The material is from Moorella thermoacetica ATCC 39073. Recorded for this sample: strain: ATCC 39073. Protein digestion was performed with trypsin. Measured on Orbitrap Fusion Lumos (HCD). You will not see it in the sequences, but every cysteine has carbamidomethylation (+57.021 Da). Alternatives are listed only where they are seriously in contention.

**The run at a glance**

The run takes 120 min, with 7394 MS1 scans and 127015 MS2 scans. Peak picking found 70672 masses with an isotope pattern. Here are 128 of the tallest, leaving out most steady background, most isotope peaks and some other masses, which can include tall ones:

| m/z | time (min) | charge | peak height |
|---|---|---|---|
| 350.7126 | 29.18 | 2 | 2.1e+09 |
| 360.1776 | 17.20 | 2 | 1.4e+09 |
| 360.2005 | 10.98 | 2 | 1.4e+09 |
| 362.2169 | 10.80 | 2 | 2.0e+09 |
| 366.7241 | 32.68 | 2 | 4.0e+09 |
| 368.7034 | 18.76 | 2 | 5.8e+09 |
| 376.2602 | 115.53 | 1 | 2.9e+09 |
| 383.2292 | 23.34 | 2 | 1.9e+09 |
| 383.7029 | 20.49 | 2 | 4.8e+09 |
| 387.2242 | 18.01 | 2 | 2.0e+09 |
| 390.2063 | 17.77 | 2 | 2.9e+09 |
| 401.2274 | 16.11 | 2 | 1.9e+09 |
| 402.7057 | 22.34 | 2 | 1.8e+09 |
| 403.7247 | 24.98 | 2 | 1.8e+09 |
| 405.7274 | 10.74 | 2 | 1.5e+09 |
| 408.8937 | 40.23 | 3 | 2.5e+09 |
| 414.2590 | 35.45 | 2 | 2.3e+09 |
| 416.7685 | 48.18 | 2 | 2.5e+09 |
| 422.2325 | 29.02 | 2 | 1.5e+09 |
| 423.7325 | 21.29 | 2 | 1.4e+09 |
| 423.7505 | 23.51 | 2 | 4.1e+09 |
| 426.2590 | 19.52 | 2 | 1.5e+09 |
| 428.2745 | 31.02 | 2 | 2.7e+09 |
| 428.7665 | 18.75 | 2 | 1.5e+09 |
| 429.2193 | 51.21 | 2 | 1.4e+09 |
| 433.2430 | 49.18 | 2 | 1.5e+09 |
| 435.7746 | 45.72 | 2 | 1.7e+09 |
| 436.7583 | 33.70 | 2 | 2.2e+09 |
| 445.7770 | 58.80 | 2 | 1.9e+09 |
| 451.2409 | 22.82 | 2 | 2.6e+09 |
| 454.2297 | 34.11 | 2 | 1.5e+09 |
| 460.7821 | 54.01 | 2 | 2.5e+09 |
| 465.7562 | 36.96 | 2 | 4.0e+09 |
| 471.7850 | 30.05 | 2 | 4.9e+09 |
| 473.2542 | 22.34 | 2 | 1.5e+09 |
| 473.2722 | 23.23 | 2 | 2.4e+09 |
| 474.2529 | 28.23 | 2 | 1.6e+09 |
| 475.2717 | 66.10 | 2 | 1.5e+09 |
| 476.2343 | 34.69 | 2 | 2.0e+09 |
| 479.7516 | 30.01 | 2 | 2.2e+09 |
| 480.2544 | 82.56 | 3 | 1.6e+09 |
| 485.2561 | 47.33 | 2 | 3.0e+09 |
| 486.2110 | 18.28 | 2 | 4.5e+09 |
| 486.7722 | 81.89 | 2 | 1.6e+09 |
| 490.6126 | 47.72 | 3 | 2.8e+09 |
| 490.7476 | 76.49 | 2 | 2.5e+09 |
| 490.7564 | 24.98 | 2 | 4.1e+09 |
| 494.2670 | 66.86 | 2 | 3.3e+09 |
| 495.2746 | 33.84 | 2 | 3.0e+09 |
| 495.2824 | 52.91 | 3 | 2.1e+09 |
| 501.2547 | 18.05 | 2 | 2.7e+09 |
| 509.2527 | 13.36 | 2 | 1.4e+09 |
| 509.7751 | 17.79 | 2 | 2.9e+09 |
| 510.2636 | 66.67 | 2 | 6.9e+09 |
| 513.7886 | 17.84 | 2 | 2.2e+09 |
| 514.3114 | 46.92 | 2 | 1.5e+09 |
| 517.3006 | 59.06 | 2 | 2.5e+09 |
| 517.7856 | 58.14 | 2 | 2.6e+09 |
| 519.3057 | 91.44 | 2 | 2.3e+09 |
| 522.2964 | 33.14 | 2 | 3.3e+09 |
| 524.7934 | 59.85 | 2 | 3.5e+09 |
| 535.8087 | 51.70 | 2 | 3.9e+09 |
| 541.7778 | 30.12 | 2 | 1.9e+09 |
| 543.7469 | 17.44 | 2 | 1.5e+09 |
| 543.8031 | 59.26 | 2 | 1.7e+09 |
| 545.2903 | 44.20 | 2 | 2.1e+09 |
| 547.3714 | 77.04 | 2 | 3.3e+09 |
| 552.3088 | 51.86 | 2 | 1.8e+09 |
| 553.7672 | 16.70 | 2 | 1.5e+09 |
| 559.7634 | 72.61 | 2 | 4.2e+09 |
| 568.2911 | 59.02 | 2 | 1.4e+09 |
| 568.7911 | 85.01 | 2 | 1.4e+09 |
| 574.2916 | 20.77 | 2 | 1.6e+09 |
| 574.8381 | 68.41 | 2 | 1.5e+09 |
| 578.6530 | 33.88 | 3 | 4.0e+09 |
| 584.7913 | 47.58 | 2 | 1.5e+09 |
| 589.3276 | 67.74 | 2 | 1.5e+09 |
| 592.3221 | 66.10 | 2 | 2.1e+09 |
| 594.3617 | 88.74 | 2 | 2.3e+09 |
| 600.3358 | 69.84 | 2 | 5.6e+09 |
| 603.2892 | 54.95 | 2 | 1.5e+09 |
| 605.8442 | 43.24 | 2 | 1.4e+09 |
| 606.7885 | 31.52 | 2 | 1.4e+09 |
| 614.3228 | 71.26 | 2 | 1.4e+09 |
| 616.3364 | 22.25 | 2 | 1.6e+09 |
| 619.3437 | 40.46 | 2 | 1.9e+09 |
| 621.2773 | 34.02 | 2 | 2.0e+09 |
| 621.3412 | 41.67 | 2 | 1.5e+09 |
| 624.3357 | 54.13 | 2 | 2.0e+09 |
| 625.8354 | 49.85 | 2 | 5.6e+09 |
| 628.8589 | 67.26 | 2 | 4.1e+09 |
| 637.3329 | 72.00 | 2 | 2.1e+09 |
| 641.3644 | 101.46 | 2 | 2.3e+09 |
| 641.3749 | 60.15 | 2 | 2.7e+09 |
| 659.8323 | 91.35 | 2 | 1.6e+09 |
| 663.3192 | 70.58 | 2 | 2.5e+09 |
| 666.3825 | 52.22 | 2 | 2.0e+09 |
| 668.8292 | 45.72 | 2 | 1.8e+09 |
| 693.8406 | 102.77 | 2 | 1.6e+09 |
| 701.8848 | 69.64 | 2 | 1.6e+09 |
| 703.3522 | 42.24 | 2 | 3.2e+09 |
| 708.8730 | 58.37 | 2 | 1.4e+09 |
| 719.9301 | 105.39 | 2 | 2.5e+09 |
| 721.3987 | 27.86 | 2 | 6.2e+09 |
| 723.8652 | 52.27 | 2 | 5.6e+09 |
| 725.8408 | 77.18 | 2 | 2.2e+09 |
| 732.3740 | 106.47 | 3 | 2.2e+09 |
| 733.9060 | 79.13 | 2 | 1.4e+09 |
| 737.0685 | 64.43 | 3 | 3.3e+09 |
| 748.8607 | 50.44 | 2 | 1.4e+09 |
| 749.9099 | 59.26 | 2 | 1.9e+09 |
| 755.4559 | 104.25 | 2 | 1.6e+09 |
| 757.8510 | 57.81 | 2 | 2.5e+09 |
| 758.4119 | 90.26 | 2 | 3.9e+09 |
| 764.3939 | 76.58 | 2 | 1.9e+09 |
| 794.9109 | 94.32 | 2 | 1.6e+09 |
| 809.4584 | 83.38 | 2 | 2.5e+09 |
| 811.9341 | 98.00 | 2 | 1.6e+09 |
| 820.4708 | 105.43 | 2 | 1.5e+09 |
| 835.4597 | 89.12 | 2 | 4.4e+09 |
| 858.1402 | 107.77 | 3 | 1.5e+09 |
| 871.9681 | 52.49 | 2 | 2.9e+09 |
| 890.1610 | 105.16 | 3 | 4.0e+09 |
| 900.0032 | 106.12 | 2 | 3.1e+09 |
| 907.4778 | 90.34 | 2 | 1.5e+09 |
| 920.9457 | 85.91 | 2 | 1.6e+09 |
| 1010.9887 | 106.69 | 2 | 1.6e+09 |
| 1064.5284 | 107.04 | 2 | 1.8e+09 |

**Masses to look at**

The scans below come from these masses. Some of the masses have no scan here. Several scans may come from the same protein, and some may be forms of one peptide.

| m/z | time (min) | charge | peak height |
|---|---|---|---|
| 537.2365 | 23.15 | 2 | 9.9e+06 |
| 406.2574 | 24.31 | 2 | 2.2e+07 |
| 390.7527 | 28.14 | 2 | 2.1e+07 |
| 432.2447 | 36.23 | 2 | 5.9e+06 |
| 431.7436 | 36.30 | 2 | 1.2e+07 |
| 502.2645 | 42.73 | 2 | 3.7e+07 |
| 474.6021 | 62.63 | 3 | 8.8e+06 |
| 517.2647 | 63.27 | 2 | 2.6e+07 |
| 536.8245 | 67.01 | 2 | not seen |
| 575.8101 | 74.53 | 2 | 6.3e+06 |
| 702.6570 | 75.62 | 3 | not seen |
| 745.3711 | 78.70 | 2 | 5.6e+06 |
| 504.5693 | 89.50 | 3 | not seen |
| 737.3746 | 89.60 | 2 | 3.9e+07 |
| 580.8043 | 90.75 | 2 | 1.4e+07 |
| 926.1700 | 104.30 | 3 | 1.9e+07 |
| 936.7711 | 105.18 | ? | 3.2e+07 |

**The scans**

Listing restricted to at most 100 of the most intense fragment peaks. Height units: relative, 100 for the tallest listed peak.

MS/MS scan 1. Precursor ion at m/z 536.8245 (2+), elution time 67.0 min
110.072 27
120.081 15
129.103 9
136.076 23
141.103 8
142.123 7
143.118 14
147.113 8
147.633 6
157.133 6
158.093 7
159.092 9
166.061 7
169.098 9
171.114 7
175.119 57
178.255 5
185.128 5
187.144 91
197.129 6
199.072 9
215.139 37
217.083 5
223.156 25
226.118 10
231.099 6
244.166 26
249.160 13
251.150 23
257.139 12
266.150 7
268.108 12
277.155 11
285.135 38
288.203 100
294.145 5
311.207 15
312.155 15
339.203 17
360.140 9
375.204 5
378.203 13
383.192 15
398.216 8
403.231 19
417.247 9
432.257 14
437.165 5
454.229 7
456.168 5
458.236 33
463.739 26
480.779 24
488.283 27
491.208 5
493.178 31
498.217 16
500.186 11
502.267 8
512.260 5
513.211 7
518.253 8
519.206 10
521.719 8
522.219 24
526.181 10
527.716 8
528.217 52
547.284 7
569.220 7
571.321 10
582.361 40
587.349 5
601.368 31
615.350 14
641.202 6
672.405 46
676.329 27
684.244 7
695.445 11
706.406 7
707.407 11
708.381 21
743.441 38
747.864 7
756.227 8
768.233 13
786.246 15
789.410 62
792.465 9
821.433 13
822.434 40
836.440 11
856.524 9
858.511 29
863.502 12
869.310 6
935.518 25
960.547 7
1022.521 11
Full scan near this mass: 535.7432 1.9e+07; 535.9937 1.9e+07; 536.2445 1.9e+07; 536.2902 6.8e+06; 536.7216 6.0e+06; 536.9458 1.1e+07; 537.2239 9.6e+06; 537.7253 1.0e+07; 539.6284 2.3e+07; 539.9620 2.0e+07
Labelled peaks:
y1-H2O	129.103
immonium Y	136.076
y1	147.113
a2	187.144
b2-H2O	197.129
b2	215.139
y2	244.166
b3	378.203
y6	582.361
y7	695.445
y8	858.511
ID: TLYLPAGIPK
Confidence in the match: more likely than not

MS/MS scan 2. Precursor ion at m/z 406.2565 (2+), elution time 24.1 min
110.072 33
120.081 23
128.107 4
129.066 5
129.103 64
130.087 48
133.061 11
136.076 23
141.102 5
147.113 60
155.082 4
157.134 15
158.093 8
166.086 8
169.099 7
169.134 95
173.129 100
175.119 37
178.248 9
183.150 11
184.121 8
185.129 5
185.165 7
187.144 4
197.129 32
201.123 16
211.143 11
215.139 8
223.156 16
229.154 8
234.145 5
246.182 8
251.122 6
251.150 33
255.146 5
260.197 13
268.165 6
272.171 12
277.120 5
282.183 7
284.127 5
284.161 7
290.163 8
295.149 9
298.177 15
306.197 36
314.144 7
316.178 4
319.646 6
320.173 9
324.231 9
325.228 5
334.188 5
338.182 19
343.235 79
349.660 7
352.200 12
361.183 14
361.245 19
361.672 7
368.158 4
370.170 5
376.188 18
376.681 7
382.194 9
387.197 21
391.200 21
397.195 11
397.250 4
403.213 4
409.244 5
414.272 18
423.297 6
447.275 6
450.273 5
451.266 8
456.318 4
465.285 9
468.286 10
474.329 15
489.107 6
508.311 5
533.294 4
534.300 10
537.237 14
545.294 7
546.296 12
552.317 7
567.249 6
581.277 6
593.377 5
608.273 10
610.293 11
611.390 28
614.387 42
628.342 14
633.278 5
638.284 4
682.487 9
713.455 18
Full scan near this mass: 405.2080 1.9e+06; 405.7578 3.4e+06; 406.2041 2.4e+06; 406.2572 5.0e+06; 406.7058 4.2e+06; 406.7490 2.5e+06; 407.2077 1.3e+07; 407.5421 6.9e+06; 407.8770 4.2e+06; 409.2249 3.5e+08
Labelled peaks:
immonium H	110.072
y1-H2O	129.103
y1-NH3	130.087
y1	147.113
a2	173.129
b2	201.123
y4-NH3++	229.154
y2	260.197
y5++	306.197
b3-H2O	320.173
int. HLT-H2O	334.188
b3	338.182
y3-H2O	343.235
int. HLT	352.200
y3	361.245
parent-H2O++	397.250
b4	451.266
y4-H2O	456.318
int. IHLT	465.285
y4	474.329
b5-H2O	534.300
b5	552.317
y5-H2O	593.377
y5	611.390
ID: SIHLTLK
Confidence in the match: highly likely

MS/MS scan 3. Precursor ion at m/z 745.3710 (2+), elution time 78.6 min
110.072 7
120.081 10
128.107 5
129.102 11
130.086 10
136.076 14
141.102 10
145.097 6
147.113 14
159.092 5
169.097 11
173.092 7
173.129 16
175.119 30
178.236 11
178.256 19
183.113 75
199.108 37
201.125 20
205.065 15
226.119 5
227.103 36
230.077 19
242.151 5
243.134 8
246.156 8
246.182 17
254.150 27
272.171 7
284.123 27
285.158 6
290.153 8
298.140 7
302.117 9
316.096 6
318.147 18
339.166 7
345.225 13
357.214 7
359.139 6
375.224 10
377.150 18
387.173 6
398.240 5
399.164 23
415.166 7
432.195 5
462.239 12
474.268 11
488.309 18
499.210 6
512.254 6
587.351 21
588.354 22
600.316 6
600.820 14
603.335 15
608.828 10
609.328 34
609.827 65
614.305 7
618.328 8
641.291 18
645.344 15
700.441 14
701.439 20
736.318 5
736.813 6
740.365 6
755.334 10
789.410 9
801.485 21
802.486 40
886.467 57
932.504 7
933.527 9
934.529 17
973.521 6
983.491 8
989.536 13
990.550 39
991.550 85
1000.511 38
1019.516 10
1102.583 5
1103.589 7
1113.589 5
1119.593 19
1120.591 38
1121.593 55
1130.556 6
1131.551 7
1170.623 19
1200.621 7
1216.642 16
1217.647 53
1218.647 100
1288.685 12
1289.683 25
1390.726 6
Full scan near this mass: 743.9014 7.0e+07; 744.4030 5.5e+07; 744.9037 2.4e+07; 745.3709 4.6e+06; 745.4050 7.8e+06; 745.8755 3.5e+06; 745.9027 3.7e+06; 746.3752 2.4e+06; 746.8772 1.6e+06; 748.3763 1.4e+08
Labelled peaks:
y1-H2O	129.102
y1-NH3	130.086
a2	145.097
y1	147.113
immonium W	159.092
b2	173.092
y2	246.182
b3-H2O	302.117
y3-H2O	357.214
b4-H2O	359.139
y3	375.224
b4	377.150
y4	488.309
y5	603.335
y6	789.410
y7	886.467
y8-NH3	983.491
y8	1000.511
y9	1113.589
y10	1170.623
ID: ATM(ox)GINPWDLEVK
Confidence in the match: almost certain
Probably co-isolated: VTAPEGMTILEVAR (2+, m/z 743.90): y1 175.119, b2 201.125, y2 246.156, y3 345.225, y4 474.268, y5 587.351, y6 700.441, y7 801.485

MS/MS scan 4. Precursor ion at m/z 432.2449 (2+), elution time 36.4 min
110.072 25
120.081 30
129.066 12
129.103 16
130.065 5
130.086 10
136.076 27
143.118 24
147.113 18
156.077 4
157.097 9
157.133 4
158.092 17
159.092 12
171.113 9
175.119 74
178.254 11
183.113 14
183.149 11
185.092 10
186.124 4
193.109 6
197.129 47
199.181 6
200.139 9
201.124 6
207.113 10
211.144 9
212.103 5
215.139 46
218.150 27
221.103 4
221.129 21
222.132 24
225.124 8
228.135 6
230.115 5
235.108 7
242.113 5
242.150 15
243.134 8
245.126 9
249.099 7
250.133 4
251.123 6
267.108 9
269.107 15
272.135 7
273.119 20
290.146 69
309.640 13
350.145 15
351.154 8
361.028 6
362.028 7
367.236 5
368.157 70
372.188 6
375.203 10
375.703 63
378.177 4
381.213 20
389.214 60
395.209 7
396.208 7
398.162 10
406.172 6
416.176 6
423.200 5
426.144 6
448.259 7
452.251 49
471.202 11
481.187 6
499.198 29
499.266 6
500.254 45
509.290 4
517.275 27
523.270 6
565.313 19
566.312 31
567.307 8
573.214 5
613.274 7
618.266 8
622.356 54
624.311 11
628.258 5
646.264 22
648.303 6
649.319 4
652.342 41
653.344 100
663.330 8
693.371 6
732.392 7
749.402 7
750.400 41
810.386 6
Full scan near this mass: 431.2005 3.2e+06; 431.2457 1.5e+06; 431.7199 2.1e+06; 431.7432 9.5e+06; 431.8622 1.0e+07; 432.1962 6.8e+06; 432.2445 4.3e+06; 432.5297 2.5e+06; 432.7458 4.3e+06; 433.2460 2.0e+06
Labelled peaks:
immonium Y	136.076
y1-NH3	158.092
y1	175.119
a2	183.149
b2	211.144
y7++	375.203
y7++ M+1	375.703
y3-NH3	378.177
y3	395.209
y5	565.313
y5 M+1	566.312
y6	652.342
y6 M+1	653.344
y7	749.402
y7 M+1	750.400
ID: LPSGLGYR via the M+1 peak
Confidence in the match: about even

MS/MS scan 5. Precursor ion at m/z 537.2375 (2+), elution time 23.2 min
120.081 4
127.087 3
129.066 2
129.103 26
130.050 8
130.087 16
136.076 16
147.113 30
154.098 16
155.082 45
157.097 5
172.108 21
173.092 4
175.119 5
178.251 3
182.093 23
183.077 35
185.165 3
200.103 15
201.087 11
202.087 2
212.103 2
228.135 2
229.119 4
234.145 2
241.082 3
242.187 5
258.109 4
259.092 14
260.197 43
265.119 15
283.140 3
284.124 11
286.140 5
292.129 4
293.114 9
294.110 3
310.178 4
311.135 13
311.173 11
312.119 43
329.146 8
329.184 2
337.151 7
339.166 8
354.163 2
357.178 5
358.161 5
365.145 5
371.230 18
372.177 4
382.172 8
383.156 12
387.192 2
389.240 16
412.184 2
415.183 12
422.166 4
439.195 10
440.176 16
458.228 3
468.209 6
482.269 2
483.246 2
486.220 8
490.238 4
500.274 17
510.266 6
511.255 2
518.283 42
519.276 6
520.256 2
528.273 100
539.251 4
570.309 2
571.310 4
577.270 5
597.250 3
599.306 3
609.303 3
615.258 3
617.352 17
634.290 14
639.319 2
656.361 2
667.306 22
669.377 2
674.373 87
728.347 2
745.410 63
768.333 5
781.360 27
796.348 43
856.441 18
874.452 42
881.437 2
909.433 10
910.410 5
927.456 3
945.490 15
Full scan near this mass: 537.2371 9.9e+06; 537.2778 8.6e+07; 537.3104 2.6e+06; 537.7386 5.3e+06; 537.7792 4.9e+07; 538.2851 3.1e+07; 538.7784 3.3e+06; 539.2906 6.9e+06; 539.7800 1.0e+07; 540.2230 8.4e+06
Labelled peaks:
immonium F	120.081
immonium Y	136.076
y1	175.119
a2	265.119
b2	293.114
a3	412.184
y5	490.238
y6	577.270
y7	634.290
y8	781.360
y9	910.410
ID: YEFGSGGSNR
Confidence in the match: highly likely
Probably co-isolated: QAEAGVEELK (2+, m/z 537.28): y1 147.113, b2 200.103, y2 260.197, b3 329.146, y3 389.240, y4 518.283, y5 617.352, y6 674.373, y7 745.410, y8 874.452, y9 945.490

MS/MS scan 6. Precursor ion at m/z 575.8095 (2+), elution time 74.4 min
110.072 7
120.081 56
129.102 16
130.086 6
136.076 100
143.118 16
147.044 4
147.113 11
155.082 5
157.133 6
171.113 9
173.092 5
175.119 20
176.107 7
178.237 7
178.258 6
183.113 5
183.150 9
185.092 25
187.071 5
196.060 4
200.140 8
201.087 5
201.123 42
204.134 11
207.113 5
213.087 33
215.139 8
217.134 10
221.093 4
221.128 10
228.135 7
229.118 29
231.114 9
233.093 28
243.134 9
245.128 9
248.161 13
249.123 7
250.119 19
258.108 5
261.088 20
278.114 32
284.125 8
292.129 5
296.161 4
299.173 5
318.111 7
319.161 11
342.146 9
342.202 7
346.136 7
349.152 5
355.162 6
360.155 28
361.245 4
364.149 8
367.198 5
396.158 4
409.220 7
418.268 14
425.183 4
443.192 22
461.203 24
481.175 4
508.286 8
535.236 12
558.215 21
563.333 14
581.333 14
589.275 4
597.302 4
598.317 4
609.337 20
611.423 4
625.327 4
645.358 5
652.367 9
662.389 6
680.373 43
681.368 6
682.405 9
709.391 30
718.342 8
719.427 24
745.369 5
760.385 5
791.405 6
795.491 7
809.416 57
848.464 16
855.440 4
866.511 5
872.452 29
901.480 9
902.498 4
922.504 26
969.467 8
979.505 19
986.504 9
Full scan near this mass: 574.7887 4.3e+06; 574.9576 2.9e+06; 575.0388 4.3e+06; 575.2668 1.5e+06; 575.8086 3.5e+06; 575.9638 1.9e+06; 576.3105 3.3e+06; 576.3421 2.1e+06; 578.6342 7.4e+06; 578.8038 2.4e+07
Labelled peaks:
immonium Y	136.076
y1	175.119
a2	201.123
b2	229.118
b3	342.202
y3	409.220
y4	508.286
y5	609.337
y6	680.373
y7-H2O	791.405
y7	809.416
y8	922.504
ID: DLLEATVAYR
Confidence in the match: almost certain

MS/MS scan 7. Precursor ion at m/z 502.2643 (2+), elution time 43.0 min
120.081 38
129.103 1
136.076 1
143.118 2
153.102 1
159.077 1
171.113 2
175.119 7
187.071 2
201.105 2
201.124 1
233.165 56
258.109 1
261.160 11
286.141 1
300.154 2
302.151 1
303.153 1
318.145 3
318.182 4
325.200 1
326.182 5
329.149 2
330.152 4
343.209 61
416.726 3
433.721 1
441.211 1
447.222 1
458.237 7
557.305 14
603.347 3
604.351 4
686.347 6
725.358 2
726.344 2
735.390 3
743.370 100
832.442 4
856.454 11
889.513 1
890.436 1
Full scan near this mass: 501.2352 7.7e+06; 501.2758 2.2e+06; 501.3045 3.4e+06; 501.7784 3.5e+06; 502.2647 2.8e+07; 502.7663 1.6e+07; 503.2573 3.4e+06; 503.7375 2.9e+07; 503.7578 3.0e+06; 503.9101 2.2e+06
Labelled peaks:
immonium F	120.081
int. LG-CO	143.118
int. GE-CO	159.077
int. LG	171.113
y1	175.119
int. GE	187.071
a2	233.165
b2	261.160
int. GEV	286.141
int. LGE	300.154
b3	318.182
y3-H2O	325.200
y3-NH3	326.182
y3	343.209
y4-NH3	441.211
b4	447.222
y4	458.237
y5	557.305
y6	686.347
y7-H2O	725.358
y7-NH3	726.344
y7	743.370
y8	856.454
ID: FLGEVDPAR
Confidence in the match: almost certain

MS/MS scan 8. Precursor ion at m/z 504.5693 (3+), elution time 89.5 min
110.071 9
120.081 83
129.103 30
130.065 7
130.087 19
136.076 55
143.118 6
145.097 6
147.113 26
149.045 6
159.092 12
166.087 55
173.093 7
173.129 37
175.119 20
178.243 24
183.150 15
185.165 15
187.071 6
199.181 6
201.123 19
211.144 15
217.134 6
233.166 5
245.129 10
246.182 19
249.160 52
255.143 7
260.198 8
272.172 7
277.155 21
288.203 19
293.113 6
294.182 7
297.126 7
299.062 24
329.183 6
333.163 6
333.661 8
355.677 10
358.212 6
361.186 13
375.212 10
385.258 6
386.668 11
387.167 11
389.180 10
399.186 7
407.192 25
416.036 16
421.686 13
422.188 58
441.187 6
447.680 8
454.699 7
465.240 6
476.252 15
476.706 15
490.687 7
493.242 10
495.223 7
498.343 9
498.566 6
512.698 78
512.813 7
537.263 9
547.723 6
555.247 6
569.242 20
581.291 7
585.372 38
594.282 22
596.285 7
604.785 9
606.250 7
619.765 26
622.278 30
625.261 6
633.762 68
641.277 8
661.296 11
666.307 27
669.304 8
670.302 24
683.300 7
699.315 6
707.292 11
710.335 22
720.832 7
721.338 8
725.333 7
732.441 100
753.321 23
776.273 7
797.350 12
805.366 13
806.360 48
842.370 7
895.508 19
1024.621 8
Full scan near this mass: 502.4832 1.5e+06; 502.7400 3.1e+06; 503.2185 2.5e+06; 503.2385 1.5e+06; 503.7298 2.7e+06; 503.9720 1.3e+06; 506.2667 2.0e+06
Labelled peaks:
y1-H2O	129.103
y1-NH3	130.087
a2	145.097
y1	147.113
immonium W	159.092
b2	173.093
y2	246.182
parent-H2O+++	498.566
y10++	604.785
y5	641.277
y11-H2O++	661.296
y11++	670.302
y12++	720.832
y12++ M+1	721.338
ID: ATMGINPWDLEVK plus a calcium ion in place of two protons (+37.947 Da), site not determined
Confidence in the match: about even

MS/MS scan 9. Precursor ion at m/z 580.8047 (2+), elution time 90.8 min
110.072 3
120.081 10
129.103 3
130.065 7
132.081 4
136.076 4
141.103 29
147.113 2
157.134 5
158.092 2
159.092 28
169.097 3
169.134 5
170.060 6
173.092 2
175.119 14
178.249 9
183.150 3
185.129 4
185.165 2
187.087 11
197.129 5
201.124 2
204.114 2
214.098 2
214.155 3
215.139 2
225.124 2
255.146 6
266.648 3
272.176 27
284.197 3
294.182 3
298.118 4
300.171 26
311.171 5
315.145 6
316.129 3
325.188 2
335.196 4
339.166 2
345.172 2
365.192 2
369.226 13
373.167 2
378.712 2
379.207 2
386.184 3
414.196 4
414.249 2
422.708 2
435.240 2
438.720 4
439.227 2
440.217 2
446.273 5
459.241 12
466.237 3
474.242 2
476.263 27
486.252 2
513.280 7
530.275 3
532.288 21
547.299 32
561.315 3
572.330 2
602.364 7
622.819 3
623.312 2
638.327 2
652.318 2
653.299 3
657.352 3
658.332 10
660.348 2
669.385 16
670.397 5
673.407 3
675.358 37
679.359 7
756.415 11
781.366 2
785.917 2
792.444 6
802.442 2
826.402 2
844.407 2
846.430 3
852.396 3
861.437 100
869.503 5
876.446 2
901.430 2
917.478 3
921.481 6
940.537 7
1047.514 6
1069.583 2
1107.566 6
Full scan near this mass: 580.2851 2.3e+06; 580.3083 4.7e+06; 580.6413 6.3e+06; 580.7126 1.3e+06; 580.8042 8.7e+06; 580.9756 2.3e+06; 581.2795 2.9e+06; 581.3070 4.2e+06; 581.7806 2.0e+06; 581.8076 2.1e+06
Labelled peaks:
immonium F	120.081
int. AP-CO	141.103
y1-NH3	158.092
immonium W	159.092
int. AP	169.097
y1	175.119
a2	272.176
b2	300.171
int. WQ	315.145
int. WW-CO	345.172
int. WW	373.167
y3	379.207
int. WQA	386.184
y7-NH3++	422.708
y4	476.263
b3	486.252
y5-NH3	530.275
y5	547.299
y6-NH3	658.332
y6	675.358
y7-NH3	844.407
y7	861.437
y8	1047.514
ID: LWWQAPGFR
Confidence in the match: almost certain
Probably co-isolated: QLGANWEALSPIFHR (3+, m/z 580.31): y4 572.330, y5 669.385, y6 756.415, y7 869.503, y8 940.537, y9 1069.583

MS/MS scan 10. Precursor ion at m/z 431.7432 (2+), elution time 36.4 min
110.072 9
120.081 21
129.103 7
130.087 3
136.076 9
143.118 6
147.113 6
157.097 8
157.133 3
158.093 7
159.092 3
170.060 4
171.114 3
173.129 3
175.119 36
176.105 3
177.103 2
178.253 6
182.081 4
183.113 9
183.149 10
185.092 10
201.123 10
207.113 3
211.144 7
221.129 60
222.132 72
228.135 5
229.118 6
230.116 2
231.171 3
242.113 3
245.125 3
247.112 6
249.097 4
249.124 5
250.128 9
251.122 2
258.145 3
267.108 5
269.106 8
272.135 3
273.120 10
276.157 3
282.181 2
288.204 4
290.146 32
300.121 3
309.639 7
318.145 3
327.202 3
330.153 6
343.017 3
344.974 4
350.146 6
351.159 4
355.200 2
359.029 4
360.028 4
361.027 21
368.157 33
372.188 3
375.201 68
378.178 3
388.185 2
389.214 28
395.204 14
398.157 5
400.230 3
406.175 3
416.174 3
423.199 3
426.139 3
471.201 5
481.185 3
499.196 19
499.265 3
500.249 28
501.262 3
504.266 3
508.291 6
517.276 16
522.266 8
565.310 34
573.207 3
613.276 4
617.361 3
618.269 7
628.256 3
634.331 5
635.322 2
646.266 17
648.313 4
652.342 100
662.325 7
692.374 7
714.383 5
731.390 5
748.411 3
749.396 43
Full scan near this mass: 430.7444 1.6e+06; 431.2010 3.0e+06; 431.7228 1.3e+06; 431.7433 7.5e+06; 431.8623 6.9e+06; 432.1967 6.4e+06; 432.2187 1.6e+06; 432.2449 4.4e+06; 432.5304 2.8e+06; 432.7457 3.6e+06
Labelled peaks:
immonium Y	136.076
y1-NH3	158.093
y1	175.119
a2	183.149
b2	211.144
int. GLG	228.135
int. PSG	242.113
int. SGL	258.145
a4	327.202
b4	355.200
y7++	375.201
y3-NH3	378.178
y3	395.204
y4	508.291
y5	565.310
y6-H2O	634.331
y6	652.342
y7-H2O	731.390
y7	749.396
ID: LPSGLGYR
Confidence in the match: almost certain
Probably co-isolated: TEHMFMQVDR (3+, m/z 431.86): y2 290.146, b3 368.157, y3 389.214, b4 499.196, y4 517.276, b5 646.266, y5 648.313

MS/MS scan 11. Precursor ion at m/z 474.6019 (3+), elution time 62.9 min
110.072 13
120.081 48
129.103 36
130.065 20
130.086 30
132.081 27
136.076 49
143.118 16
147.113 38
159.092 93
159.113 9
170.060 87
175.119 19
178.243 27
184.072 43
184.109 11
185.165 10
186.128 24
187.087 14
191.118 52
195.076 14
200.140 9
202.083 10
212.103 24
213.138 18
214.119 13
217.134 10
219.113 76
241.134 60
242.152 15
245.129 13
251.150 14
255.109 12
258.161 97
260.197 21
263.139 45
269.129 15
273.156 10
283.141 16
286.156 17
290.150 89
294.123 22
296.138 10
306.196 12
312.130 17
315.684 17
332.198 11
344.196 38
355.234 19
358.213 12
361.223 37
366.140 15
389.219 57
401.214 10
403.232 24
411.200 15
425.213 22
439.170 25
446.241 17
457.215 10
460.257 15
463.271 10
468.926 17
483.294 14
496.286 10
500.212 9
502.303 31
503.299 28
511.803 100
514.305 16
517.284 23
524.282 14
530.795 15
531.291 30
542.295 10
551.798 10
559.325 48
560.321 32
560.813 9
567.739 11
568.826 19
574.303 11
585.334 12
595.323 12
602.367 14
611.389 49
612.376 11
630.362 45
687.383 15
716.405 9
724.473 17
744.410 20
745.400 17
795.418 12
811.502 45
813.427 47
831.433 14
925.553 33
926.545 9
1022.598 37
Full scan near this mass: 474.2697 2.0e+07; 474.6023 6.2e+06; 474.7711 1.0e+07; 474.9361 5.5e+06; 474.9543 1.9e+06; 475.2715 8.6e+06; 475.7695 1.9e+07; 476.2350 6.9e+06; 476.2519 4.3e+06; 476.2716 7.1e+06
Against scan 2, this peptide measures about 610.29 Da heavier. The peaks in common include that scan's y1, y2, y5 and y5++.
Labelled peaks:
immonium H	110.072
y1-H2O	129.103
y1-NH3	130.086
y1	147.113
immonium W	159.092
a2	258.161
y2	260.197
b2	286.156
y5++	306.196
int. VNPN	425.213
parent-NH3+++	468.926
y9++	511.803
y10++	568.826
y5	611.389
y6	724.473
y7	811.502
y8	925.553
y9	1022.598
ID: WVNPNSIHLTLK
Confidence in the match: almost certain

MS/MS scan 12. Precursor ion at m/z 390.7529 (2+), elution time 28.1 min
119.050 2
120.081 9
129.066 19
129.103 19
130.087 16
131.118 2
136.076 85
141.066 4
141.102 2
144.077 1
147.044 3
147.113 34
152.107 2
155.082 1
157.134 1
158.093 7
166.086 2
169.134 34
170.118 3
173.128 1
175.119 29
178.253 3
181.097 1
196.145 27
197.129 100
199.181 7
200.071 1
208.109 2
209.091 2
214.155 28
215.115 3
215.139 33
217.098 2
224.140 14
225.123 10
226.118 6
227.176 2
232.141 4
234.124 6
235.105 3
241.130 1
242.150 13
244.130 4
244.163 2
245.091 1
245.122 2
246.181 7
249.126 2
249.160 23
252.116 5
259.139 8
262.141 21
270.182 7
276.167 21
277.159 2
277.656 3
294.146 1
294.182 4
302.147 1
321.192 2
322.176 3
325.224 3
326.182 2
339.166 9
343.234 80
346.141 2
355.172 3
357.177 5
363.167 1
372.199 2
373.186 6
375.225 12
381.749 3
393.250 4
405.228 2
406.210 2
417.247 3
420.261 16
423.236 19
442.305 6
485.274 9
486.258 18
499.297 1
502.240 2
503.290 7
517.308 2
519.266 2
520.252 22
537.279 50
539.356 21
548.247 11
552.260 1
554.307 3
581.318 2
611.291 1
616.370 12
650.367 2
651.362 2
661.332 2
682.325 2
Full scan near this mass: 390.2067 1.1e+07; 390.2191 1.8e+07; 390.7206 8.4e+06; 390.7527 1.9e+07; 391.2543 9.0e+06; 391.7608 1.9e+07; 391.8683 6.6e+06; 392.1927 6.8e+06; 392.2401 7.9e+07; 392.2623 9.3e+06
Labelled peaks:
y1-H2O	129.103
y1-NH3	130.087
y1	147.113
a2	214.155
b2-H2O	224.140
b2-NH3	225.123
b2	242.150
y2	246.181
y5++	270.182
int. PVP	294.182
b3-H2O	321.192
b3-NH3	322.176
y3-H2O	325.224
y3	343.234
parent-H2O++	381.749
int. PVPV	393.250
b4-H2O	420.261
y4	442.305
y5	539.356
ID: QLPVPVK
Confidence in the match: almost certain

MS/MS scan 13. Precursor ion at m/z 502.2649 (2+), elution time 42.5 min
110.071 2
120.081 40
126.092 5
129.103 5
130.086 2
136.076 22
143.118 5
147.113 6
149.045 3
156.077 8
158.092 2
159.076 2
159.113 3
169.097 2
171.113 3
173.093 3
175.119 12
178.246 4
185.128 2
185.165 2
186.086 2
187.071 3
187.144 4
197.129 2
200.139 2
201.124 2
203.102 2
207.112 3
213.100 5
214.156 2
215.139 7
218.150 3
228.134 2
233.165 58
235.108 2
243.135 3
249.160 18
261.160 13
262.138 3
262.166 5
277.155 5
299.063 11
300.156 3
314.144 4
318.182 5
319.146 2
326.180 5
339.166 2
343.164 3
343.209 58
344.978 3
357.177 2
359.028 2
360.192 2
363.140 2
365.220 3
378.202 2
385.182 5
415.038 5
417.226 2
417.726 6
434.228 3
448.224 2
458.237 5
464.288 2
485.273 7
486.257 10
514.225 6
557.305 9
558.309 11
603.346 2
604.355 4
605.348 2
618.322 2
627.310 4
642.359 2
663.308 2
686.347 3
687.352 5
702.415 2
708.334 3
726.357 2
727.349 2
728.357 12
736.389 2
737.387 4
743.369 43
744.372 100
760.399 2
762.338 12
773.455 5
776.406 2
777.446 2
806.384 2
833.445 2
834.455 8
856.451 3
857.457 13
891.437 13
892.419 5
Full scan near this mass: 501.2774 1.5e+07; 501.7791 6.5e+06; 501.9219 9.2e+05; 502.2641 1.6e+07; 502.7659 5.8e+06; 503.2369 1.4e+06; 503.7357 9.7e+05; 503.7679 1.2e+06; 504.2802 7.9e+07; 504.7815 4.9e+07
Same precursor as scan 7 and at about the same time. Shared peaks include scan 7's b3, y1, y3, y4, y5, y6, y7 and y8.
Labelled peaks:
immonium F	120.081
y1-NH3	158.092
y1	175.119
a2	233.165
b2	261.160
int. LGE	300.156
b3	318.182
y3-NH3	326.180
y3	343.209
y4	458.237
y5	557.305
y6	686.347
y7	743.369
y8	856.451
ID: FLGEVDPAR
Confidence in the match: almost certain

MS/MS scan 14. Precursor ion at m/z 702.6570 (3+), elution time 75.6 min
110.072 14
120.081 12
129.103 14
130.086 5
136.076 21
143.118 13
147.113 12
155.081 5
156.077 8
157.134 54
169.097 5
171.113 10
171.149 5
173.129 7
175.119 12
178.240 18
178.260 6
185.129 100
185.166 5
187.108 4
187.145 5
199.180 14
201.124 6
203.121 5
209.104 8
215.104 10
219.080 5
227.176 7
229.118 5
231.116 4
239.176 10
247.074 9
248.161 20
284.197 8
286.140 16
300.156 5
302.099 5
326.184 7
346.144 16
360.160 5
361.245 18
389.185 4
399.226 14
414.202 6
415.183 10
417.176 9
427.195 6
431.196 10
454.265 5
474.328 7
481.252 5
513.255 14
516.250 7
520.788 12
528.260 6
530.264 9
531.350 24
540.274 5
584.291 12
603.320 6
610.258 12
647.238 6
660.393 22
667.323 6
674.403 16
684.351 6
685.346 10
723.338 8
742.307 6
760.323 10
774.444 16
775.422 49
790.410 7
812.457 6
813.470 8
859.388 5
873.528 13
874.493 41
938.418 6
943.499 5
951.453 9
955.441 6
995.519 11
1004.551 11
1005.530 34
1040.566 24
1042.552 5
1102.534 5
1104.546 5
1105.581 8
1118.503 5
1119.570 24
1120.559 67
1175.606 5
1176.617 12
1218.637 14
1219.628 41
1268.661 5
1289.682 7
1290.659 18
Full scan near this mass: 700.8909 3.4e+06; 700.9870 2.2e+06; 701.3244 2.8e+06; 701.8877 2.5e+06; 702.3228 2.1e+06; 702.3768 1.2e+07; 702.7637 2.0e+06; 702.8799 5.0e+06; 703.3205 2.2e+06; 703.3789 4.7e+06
Labelled peaks: no ion series assigned
ID: unidentified
Some peaks fit a peptide that may have been co-isolated: IAVDMVNEGLITK (2+, m/z 701.89): y1 147.113, b2 185.129, y2 248.161, b3 284.197, y3 361.245, b4 399.226, y4 474.328, b5 530.264, y5 531.350, y6 660.393, y9 1004.551, y10 1119.570, y11 1218.637, y12 1289.682

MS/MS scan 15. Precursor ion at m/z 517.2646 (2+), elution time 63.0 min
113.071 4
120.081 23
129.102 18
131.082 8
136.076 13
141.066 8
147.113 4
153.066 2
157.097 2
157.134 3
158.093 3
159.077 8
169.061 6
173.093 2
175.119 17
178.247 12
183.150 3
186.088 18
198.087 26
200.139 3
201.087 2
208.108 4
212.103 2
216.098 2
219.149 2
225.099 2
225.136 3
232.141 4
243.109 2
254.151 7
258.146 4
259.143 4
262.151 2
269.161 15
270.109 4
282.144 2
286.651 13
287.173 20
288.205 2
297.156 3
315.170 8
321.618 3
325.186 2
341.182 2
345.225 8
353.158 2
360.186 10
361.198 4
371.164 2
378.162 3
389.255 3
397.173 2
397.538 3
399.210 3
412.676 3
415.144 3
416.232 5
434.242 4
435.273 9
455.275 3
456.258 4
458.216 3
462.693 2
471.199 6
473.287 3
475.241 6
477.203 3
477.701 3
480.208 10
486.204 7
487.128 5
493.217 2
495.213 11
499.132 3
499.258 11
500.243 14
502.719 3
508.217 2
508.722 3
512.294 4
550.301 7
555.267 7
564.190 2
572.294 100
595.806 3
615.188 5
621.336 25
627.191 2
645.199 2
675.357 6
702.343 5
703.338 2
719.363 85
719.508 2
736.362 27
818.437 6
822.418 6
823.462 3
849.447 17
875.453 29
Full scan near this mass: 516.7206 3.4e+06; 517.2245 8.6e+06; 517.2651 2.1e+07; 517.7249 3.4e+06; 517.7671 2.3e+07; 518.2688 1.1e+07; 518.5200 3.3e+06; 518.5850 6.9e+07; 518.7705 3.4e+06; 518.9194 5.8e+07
Labelled peaks:
immonium F	120.081
int. GV-CO	129.102
a2	131.082
b2-H2O	141.066
int. GV	157.097
y1-NH3	158.093
b2	159.077
y1	175.119
b3-H2O	198.087
int. PN	212.103
b3	216.098
int. TGV	258.146
y4++	286.651
a4	287.173
b4-H2O	297.156
b4	315.170
y5++	360.186
y2	361.198
y3-NH3	458.216
y3	475.241
y4-NH3	555.267
y4	572.294
y5-NH3	702.343
y5	719.363
y6	818.437
y7	875.453
ID: GTGVFPNWR
Confidence in the match: almost certain
Probably co-isolated: ANLDADFLR (2+, m/z 517.77): b2 186.088, y2 288.205, y3 435.273, y4 550.301, y5 621.336, y6 736.362, y7 849.447

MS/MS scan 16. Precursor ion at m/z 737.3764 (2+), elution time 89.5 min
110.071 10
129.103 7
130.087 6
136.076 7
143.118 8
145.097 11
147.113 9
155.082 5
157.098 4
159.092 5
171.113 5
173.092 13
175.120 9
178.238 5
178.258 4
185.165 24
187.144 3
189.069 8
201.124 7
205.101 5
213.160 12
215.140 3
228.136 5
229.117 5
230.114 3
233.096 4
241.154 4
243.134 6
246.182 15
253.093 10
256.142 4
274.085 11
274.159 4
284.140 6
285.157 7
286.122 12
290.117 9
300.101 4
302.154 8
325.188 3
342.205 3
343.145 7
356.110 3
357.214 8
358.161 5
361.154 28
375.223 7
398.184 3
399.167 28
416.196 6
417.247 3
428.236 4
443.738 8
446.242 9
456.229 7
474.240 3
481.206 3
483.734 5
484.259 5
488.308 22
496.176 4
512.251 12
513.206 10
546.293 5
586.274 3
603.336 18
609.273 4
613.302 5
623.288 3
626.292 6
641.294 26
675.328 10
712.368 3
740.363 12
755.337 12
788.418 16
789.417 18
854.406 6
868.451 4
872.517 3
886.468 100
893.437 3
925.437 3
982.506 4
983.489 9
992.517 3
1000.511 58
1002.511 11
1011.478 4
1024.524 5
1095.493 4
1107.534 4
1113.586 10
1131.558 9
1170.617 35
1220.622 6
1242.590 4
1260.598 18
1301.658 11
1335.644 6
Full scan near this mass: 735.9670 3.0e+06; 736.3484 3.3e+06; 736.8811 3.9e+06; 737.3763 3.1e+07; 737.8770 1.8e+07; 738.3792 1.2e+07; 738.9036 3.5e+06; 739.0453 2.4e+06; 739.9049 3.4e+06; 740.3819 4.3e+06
Compared with scan 3, this peptide measures about 15.99 Da lighter. The peaks in common include that scan's y3, y4, y5, y6, y7, y8, y9 and y10. Shifted by that mass: that scan's b4 to 361.154.
Labelled peaks:
y1-H2O	129.103
y1-NH3	130.087
int. GI-CO	143.118
a2	145.097
y1	147.113
b2-H2O	155.082
immonium W	159.092
int. GI	171.113
b2	173.092
int. MG	189.069
int. DL-CO	201.124
int. TM-CO	205.101
int. LE-CO	215.140
int. IN	228.136
int. DL	229.117
int. TM	233.096
int. LE	243.134
y2	246.182
int. PW	284.140
int. GIN	285.157
b3-H2O	286.122
int. TMG	290.117
int. MGI	302.154
int. INP	325.188
b4-H2O	343.145
y3-H2O	357.214
int. DLE	358.161
b4	361.154
y3	375.223
int. NPW	398.184
int. PWD	399.167
int. MGIN	416.196
y7++	443.738
a5	446.242
b5-H2O	456.229
b5	474.240
y4	488.308
int. PWDL	512.251
y5	603.336
int. PWDLE	641.294
int. PWDLEV	740.363
y6	789.417
y7-H2O	868.451
y7	886.468
y8-H2O	982.506
y8-NH3	983.489
y8	1000.511
y9	1113.586
y10	1170.617
y11	1301.658
ID: ATMGINPWDLEVK
Confidence in the match: almost certain
Probably co-isolated: LVEEDVLEEIER (2+, m/z 736.88): y1 175.120, b2 213.160, b3 342.205, y3 417.247, y4 546.293, b5 586.274, y5 675.328, y6 788.418, y8 1002.511, y9 1131.558, y10 1260.598

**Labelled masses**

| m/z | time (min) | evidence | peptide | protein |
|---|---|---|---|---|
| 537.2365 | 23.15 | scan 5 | YEFGSGGSNR | Binding-protein-dependent transport systems inner membrane component (Q2RLF0) |
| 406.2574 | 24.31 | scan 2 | SIHLTLK | RNA 2',3'-cyclic phosphodiesterase (Q2RJJ7) |
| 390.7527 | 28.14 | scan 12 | QLPVPVK | RNA 2',3'-cyclic phosphodiesterase (Q2RJJ7) |
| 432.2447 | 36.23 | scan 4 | LPSGLGYR via the M+1 peak (uncertain) | Binding-protein-dependent transport systems inner membrane component (Q2RLF0), if the peptide is right |
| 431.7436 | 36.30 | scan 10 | LPSGLGYR | Binding-protein-dependent transport systems inner membrane component (Q2RLF0) |
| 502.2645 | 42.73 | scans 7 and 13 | FLGEVDPAR | RNA 2',3'-cyclic phosphodiesterase (Q2RJJ7) |
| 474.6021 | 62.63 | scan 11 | WVNPNSIHLTLK | RNA 2',3'-cyclic phosphodiesterase (Q2RJJ7) |
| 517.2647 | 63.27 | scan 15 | GTGVFPNWR | RNA 2',3'-cyclic phosphodiesterase (Q2RJJ7) |
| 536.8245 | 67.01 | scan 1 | TLYLPAGIPK (uncertain) | Binding-protein-dependent transport systems inner membrane component (Q2RLF0), if the peptide is right |
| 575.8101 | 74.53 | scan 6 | DLLEATVAYR | Binding-protein-dependent transport systems inner membrane component (Q2RLF0) |
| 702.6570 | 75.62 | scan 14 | unknown | - |
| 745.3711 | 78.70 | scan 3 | ATM(ox)GINPWDLEVK | RNA 2',3'-cyclic phosphodiesterase (Q2RJJ7) |
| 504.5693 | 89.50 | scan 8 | ATMGINPWDLEVK with a calcium ion in place of two protons (+37.947 Da); the site is not settled (only a guess) | RNA 2',3'-cyclic phosphodiesterase (Q2RJJ7), if the peptide is right |
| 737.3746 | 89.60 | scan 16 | ATMGINPWDLEVK | RNA 2',3'-cyclic phosphodiesterase (Q2RJJ7) |
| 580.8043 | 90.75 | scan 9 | LWWQAPGFR | Binding-protein-dependent transport systems inner membrane component (Q2RLF0) |
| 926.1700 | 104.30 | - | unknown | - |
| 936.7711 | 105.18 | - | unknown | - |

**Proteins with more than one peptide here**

- Scans 2, 3, 7, 11, 12, 13, 15 and 16: 6 peptides of RNA 2',3'-cyclic phosphodiesterase (Moth_1078, Q2RJJ7). These scans cover residues 26-53 and 64-85 of its 185 residues. Scan 8 may belong here too.
- Scans 5, 6, 9 and 10: 4 peptides of Binding-protein-dependent transport systems inner membrane component (Moth_0405, Q2RLF0). These scans cover residues 149-158 and 257-283 of its 573 residues. Scans 1 and 4 may belong here too.